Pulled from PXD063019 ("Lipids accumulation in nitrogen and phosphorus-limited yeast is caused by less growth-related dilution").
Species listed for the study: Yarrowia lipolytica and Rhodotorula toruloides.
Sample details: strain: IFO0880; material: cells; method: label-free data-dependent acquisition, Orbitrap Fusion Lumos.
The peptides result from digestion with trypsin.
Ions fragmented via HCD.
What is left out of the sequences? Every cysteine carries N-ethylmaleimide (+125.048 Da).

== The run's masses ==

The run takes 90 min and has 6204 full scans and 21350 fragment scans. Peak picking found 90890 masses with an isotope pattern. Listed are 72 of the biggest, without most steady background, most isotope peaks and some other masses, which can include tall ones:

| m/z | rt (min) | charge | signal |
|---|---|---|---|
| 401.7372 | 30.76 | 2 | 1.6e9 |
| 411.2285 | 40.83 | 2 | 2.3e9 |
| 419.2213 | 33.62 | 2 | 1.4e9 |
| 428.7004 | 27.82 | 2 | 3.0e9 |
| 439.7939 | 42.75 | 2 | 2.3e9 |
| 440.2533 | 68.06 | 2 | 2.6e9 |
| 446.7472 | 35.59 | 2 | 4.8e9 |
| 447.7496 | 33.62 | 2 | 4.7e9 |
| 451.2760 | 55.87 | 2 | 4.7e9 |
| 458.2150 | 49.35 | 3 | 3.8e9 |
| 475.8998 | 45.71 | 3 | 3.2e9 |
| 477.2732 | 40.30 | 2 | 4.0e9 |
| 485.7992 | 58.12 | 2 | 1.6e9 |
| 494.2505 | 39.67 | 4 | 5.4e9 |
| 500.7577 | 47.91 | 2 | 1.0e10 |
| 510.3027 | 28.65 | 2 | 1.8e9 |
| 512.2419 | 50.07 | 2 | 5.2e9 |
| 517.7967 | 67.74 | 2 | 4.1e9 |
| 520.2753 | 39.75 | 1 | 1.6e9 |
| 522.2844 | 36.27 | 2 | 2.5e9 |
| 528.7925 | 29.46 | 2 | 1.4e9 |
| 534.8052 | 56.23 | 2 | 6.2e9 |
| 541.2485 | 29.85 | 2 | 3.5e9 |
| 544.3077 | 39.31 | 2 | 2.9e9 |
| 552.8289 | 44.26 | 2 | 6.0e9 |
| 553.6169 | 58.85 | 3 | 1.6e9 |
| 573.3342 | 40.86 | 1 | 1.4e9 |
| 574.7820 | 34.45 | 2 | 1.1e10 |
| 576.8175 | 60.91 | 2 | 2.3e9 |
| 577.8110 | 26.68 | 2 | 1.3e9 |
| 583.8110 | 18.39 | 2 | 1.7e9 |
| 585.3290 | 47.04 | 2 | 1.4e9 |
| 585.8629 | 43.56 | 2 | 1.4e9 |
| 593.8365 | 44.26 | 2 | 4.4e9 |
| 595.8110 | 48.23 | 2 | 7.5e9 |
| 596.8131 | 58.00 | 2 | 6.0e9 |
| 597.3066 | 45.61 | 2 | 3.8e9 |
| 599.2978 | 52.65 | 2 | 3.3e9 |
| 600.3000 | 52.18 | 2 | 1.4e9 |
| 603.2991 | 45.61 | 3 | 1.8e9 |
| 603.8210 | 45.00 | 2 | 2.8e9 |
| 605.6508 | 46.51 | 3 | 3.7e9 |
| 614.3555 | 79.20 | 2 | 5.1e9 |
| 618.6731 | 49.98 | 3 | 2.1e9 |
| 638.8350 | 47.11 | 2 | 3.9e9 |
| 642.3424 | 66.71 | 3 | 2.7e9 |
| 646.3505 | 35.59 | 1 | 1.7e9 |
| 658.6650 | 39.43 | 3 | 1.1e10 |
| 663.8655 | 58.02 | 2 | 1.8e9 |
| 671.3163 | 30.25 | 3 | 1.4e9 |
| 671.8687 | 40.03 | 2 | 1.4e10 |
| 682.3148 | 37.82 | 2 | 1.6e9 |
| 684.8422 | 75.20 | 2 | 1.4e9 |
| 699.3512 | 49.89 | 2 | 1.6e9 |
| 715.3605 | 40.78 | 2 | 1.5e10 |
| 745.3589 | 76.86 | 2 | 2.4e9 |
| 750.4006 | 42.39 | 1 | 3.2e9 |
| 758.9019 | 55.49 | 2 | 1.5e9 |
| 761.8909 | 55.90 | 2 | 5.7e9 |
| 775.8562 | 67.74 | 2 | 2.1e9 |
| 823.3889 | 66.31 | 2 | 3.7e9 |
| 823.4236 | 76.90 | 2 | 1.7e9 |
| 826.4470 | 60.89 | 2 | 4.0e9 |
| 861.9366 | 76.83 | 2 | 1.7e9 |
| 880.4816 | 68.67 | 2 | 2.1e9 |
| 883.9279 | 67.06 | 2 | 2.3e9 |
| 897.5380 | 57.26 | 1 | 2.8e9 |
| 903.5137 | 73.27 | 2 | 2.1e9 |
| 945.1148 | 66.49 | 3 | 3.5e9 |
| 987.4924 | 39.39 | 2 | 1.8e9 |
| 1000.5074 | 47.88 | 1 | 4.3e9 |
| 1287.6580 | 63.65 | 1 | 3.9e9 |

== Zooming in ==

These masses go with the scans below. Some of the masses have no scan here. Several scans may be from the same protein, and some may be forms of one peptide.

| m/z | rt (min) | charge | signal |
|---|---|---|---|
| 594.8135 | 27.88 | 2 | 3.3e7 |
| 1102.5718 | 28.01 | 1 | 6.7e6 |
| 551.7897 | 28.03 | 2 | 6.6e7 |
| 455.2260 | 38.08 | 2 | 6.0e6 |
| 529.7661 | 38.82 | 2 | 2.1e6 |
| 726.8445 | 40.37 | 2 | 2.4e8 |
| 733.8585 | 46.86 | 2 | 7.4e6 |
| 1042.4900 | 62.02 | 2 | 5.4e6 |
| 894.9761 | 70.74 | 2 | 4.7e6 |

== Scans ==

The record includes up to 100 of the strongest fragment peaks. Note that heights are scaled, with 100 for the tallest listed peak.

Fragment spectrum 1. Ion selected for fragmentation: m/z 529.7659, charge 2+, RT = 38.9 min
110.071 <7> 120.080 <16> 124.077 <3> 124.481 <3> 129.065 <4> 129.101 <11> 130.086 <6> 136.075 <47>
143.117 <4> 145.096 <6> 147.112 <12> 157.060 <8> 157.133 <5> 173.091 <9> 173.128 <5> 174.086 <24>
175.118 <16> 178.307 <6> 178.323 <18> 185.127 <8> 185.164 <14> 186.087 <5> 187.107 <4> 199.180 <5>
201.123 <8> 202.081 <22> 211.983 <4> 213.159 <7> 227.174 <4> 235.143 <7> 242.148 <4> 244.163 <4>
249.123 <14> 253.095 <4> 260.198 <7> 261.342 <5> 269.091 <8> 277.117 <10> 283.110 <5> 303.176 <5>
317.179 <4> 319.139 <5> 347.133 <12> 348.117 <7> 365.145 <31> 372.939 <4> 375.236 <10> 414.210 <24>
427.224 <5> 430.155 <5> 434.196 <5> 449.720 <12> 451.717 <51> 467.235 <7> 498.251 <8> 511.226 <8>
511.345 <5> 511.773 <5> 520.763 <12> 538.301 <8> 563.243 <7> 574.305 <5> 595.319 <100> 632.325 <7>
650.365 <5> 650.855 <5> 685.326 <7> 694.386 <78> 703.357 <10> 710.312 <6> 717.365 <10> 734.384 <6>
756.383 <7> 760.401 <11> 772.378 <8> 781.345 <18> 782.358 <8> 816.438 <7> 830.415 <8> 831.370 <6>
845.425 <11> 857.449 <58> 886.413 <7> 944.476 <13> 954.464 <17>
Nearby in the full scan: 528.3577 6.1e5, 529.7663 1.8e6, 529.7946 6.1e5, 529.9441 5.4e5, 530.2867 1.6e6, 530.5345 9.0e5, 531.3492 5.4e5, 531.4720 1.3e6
Annotated peaks: 136.075 is immonium Y, 173.128 is internal SI-CO, 174.086 is a2, 175.118 is y1, 201.123 is internal SI, 202.081 is b2, 347.133 is b3-H2O, 348.117 is b3-NH3, 365.145 is b3, 375.236 is y3, 520.763 is precursor-H2O²⁺, 538.301 is y4, 595.319 is y5, 694.386 is y6, 857.449 is y7, 944.476 is y8
Ranking: {"NSYVGYSIR": "99%"}

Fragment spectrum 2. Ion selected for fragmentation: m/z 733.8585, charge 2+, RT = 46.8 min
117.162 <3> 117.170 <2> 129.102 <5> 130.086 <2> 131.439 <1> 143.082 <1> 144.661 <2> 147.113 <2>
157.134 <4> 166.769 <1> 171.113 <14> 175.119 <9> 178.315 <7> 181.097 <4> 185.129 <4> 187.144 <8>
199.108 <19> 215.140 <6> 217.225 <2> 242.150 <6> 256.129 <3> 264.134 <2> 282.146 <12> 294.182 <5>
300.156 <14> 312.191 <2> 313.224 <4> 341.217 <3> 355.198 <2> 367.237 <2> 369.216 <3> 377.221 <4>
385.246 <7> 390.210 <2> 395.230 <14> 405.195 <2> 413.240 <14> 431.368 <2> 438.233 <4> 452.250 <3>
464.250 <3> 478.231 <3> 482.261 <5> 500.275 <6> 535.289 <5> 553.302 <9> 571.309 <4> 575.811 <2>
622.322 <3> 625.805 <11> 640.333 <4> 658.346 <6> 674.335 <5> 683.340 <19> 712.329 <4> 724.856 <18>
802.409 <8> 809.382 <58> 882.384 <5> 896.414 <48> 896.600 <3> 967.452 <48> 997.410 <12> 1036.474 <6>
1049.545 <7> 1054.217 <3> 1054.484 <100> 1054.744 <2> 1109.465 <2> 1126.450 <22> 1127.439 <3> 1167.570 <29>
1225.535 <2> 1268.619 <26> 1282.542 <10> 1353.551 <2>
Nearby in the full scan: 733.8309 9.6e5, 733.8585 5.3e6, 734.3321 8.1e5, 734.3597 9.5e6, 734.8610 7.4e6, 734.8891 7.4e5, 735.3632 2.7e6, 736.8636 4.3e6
Annotated peaks: 171.113 is a2, 175.119 is y1, 181.097 is b2-H2O, 187.144 is internal TL-CO, 199.108 is b2, 215.140 is internal TL, 256.129 is internal ASP, 282.146 is b3-H2O, 294.182 is internal PTL-H2O, 300.156 is b3, 312.191 is internal PTL, 385.246 is a4, 395.230 is b4-H2O, 405.195 is y7²⁺, 413.240 is b4, 478.231 is y4, 482.261 is b5-H2O, 500.275 is b5, 553.302 is b6-H2O, 571.309 is b6, 625.805 is y12-H2O²⁺, 640.333 is b7-H2O, 658.346 is b7, 674.335 is y13-H2O²⁺, 683.340 is y13²⁺, 712.329 is y6, 724.856 is precursor-H2O²⁺, 809.382 is y7, 896.414 is y8, 967.452 is y9, 1036.474 is y10-H2O, 1054.484 is y10, 1167.570 is y11, 1268.619 is y12
Ranking: {"TPTLSASPSFTSDR": "99%"}

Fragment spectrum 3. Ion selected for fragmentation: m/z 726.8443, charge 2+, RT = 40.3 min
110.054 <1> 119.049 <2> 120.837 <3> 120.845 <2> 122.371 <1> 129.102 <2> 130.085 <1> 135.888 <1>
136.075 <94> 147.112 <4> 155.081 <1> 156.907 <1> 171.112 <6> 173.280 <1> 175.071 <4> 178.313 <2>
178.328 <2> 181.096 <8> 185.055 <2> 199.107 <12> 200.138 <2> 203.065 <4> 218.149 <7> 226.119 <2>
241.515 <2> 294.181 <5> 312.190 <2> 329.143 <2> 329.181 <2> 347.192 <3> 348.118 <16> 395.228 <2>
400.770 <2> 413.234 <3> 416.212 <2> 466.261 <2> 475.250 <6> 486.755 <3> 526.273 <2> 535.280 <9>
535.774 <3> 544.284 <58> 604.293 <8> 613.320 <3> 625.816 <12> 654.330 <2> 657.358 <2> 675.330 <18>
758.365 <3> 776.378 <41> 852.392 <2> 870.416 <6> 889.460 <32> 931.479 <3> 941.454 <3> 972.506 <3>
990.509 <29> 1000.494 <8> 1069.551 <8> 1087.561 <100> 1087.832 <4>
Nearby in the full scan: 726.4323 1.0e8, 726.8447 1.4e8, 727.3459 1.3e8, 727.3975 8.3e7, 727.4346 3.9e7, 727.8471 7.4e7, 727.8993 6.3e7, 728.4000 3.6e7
Annotated peaks: 129.102 is y1-H2O, 130.085 is y1-NH3, 136.075 is immonium Y, 147.112 is y1, 171.112 is internal PT-CO, 175.071 is a2, 181.096 is internal PT-H2O, 185.055 is b2-H2O, 199.107 is internal PT, 200.138 is y2-H2O, 203.065 is b2, 218.149 is y2, 294.181 is internal PTL-H2O, 312.190 is internal PTL, 329.143 is internal AEQ, 329.181 is y3-H2O, 347.192 is y3, 348.118 is b3-H2O, 475.250 is y4, 486.755 is y9-H2O²⁺, 535.280 is y10-H2O²⁺, 535.774 is y10-NH3²⁺, 544.284 is y10²⁺, 604.293 is y5, 613.320 is internal PTLTAE, 625.816 is y11²⁺, 675.330 is y6, 758.365 is y7-H2O, 776.378 is y7, 889.460 is y8, 972.506 is y9-H2O, 990.509 is y9, 1069.551 is y10-H2O, 1087.561 is y10
Ranking: {"DSYPTLTAEQEAK": "99%"}

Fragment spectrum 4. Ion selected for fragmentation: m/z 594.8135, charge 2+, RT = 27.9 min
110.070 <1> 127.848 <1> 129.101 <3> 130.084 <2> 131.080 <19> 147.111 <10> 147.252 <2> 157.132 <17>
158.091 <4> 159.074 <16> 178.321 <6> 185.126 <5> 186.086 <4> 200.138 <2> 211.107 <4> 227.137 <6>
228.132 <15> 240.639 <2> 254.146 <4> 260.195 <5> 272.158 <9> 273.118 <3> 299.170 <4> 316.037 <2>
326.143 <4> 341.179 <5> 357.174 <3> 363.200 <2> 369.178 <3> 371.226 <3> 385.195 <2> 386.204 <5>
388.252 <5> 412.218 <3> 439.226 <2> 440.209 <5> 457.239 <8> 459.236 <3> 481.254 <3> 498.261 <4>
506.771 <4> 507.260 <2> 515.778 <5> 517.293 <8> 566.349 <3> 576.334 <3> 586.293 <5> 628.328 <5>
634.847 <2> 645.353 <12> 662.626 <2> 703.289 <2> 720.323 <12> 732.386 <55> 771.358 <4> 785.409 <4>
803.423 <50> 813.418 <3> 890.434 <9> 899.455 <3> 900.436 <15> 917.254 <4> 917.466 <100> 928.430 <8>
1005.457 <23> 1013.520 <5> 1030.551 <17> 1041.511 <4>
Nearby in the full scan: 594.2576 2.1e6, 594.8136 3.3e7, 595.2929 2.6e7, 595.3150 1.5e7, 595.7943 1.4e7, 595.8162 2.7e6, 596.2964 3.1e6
Annotated peaks: 129.101 is y1-H2O, 130.084 is y1-NH3, 131.080 is a2, 147.111 is y1, 157.132 is internal AI-CO, 158.091 is internal NA-CO, 159.074 is b2, 185.126 is internal AI, 186.086 is internal NA, 200.138 is internal IN-CO, 228.132 is internal IN, 254.146 is b3-H2O, 260.195 is y2, 272.158 is b3, 273.118 is internal NAS, 299.170 is internal AIN, 369.178 is b4-NH3, 371.226 is y3-NH3, 386.204 is b4, 388.252 is y3, 439.226 is b5-H2O, 440.209 is b5-NH3, 457.239 is b5, 459.236 is y8²⁺, 506.771 is y9-H2O²⁺, 507.260 is y9-NH3²⁺, 515.778 is y9²⁺, 517.293 is y4, 586.293 is precursor-NH3²⁺, 628.328 is y5-NH3, 645.353 is y5, 732.386 is y6, 785.409 is y7-H2O, 803.423 is y7, 899.455 is y8-H2O, 900.436 is y8-NH3, 917.466 is y8, 1013.520 is y9-NH3, 1030.551 is y9
Ranking: {"SAINASQEQLK": "99%"}

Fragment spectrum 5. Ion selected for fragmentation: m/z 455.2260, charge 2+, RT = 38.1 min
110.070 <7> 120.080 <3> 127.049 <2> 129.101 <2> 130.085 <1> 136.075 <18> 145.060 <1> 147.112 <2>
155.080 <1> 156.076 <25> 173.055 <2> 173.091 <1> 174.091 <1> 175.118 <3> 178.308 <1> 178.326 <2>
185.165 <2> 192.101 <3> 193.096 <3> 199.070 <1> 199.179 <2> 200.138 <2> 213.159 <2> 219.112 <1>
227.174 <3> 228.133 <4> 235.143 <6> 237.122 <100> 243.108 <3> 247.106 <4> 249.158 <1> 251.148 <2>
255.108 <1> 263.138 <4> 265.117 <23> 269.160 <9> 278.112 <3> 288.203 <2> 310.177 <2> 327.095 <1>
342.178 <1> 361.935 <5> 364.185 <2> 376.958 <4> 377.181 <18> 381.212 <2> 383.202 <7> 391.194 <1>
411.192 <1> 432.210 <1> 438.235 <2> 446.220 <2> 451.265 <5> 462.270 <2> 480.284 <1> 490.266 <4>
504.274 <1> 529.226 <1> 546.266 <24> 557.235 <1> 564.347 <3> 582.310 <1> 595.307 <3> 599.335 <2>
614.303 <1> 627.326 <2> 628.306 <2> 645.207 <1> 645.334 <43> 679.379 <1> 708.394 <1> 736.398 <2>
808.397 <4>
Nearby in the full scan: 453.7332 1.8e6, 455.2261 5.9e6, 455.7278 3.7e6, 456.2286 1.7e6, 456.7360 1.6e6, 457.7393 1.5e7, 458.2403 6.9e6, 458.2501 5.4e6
Annotated peaks: 110.070 is immonium H, 136.075 is immonium Y, 156.076 is y1, 200.138 is internal NL-CO, 228.133 is internal NL, 235.143 is internal YV-CO, 237.122 is a2, 247.106 is b2-H2O, 251.148 is y2-H2O, 263.138 is internal YV, 265.117 is b2, 269.160 is y2, 278.112 is internal YN, 364.185 is b3, 377.181 is internal VYN, 383.202 is y3, 391.194 is internal YNL, 446.220 is precursor-H2O²⁺, 490.266 is internal VYNL, 546.266 is y4, 628.306 is y5-NH3, 645.334 is y5, 808.397 is y6
Ranking: {"TYVYNLH": "99%"}

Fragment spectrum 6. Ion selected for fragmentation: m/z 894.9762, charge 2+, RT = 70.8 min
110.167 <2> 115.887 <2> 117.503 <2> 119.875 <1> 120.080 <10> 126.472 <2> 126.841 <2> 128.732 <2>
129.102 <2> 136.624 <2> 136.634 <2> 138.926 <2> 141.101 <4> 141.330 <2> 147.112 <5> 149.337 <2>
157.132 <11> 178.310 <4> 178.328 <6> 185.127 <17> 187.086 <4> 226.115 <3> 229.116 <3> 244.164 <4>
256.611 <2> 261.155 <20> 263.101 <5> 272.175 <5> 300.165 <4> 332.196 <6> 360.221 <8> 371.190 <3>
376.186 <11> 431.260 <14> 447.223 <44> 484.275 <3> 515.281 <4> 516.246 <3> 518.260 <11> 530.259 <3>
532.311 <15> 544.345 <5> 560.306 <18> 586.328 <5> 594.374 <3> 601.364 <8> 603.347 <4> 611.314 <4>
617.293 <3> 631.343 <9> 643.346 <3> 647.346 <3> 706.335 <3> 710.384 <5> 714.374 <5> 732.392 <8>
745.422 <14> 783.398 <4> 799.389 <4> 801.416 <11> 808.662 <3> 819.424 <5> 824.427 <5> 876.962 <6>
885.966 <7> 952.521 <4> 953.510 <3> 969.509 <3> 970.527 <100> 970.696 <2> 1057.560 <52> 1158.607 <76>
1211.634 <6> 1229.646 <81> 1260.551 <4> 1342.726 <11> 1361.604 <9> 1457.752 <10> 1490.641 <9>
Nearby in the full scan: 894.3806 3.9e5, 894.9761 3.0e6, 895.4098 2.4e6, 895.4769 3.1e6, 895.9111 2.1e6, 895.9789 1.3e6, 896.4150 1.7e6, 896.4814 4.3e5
Annotated peaks: 120.080 is immonium F, 129.102 is y1-H2O, 147.112 is y1, 157.132 is a2, 185.127 is b2, 229.116 is internal DI, 261.155 is y2, 263.101 is internal FD, 332.196 is b3, 360.221 is y3, 376.186 is internal LFD, 431.260 is y4, 447.223 is b4, 532.311 is a5, 544.345 is y5, 560.306 is b5, 601.364 is y6, 603.347 is a6, 631.343 is b6, 714.374 is b7-H2O, 732.392 is b7, 745.422 is y8, 801.416 is b8-H2O, 819.424 is b8, 885.966 is precursor-H2O²⁺, 952.521 is y10-H2O, 953.510 is y10-NH3, 970.527 is y10, 1057.560 is y11, 1158.607 is y12, 1211.634 is y13-H2O, 1229.646 is y13, 1342.726 is y14, 1457.752 is y15
Ranking: {"ALFDIATSPQGSGLAVNK": "99%"}

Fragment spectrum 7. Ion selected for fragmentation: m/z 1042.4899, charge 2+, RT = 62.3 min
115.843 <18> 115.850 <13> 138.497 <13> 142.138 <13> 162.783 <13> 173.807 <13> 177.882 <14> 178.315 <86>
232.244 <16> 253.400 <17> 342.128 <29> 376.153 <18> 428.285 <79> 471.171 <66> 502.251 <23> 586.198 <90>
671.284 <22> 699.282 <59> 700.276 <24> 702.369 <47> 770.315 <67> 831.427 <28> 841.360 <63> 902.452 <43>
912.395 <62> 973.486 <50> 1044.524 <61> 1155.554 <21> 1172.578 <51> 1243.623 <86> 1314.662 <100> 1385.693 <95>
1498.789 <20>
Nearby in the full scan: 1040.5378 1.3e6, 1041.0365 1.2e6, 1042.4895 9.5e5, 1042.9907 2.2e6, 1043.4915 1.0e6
Annotated peaks: 342.128 is b3, 471.171 is b4, 586.198 is b5, 671.284 is a6, 699.282 is b6, 702.369 is y8, 770.315 is b7, 831.427 is y9, 841.360 is b8, 902.452 is y10, 912.395 is b9, 973.486 is y11, 1044.524 is y12, 1155.554 is y13-NH3, 1172.578 is y13, 1243.623 is y14, 1314.662 is y15, 1385.693 is y16, 1498.789 is y17
Ranking: {"DPEEDIAAAQAAAEGGEGGVVK": "99%"}

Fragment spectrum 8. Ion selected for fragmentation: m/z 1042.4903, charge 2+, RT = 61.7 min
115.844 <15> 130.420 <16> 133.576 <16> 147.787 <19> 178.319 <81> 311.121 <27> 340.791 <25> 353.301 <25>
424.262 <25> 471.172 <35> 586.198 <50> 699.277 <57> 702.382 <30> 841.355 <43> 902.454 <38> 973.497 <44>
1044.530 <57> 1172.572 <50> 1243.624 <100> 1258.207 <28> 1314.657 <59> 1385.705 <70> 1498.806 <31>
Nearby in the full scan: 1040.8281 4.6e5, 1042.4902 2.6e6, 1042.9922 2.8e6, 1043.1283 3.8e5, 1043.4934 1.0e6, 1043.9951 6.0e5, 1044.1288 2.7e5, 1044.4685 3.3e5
Same precursor as scan 7. The peaks in common include that scan's y10, y11, y12, y13, y14, y15, y16 and y17.
Annotated peaks: 471.172 is b4, 586.198 is b5, 699.277 is b6, 702.382 is y8, 841.355 is b8, 902.454 is y10, 973.497 is y11, 1044.530 is y12, 1172.572 is y13, 1243.624 is y14, 1314.657 is y15, 1385.705 is y16, 1498.806 is y17
Ranking: {"DPEEDIAAAQAAAEGGEGGVVK": "90%"}

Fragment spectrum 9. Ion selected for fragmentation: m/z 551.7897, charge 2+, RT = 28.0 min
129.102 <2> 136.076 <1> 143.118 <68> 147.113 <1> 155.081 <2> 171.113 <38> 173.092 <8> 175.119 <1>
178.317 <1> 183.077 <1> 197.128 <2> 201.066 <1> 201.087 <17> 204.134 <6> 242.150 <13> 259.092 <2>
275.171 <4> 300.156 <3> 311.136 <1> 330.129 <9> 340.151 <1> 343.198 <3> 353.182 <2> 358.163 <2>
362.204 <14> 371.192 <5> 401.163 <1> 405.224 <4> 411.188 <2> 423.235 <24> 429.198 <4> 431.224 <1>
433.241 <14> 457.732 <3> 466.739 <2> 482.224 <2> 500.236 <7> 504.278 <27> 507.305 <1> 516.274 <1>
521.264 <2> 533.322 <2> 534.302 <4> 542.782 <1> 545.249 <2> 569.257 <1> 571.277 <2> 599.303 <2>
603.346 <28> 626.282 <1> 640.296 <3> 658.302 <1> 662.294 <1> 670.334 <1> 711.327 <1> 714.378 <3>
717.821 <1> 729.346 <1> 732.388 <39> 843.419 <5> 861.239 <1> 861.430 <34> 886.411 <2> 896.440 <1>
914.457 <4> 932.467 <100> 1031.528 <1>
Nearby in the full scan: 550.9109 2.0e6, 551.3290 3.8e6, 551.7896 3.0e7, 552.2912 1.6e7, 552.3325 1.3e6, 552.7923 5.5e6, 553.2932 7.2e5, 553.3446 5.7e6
Annotated peaks: 129.102 is y1-H2O, 143.118 is a2, 147.113 is y1, 171.113 is b2, 173.092 is internal AE-CO, 183.077 is internal AE-H2O, 201.087 is internal AE, 204.134 is y2, 242.150 is b3, 259.092 is internal EE, 275.171 is y3, 300.156 is internal VAE, 330.129 is internal AEE, 340.151 is internal EEV-H2O, 343.198 is a4, 353.182 is b4-H2O, 358.163 is internal EEV, 362.204 is y4, 371.192 is b4, 429.198 is internal VAEE, 431.224 is y9²⁺, 433.241 is y5, 457.732 is y10-H2O²⁺, 466.739 is y10²⁺, 482.224 is b5-H2O, 500.236 is b5, 504.278 is y6, 516.274 is y11²⁺, 542.782 is precursor-H2O²⁺, 599.303 is b6, 603.346 is y7, 670.334 is b7, 714.378 is y8-H2O, 732.388 is y8, 843.419 is y9-H2O, 861.430 is y9, 914.457 is y10-H2O, 932.467 is y10, 1031.528 is y11
Ranking: {"AVAEEVAASAGK": "99%"}

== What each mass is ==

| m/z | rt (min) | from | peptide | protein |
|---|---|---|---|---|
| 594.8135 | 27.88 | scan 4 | SAINASQEQLK | PCI domain-containing protein (A0A0K3CCL8) |
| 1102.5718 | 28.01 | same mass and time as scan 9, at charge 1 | AVAEEVAASAGK | PCI domain-containing protein (A0A0K3CCL8) |
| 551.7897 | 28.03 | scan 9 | AVAEEVAASAGK | PCI domain-containing protein (A0A0K3CCL8) |
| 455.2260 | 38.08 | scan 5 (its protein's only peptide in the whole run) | TYVYNLH | Chromatin-remodeling ATPase INO80 (A0A0K3CEC2) (rests on one peptide) |
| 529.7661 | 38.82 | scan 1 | NSYVGYSIR | RNA helicase (A0A0K3CAT6) |
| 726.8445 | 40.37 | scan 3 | DSYPTLTAEQEAK | PCI domain-containing protein (A0A0K3CCL8) |
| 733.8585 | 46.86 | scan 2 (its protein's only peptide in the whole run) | TPTLSASPSFTSDR | Uncharacterized protein (A0A0K3CB81) (rests on one peptide) |
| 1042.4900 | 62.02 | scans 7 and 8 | DPEEDIAAAQAAAEGGEGGVVK | RNA helicase (A0A0K3CAT6) |
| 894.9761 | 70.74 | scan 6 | ALFDIATSPQGSGLAVNK | RNA helicase (A0A0K3CAT6) |

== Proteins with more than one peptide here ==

- Scans 1, 6, 7 and 8: 3 peptides of RNA helicase (FGENESH: predicted gene_5.250, A0A0K3CAT6). These scans cover residues 30-51, 575-592 and 774-782 of its 1525 residues.
- Scans 3, 4 and 9: 3 peptides of PCI domain-containing protein (FGENESH: predicted gene_6.287, A0A0K3CCL8). These scans cover residues 115-127, 263-273 and 280-291 of its 368 residues.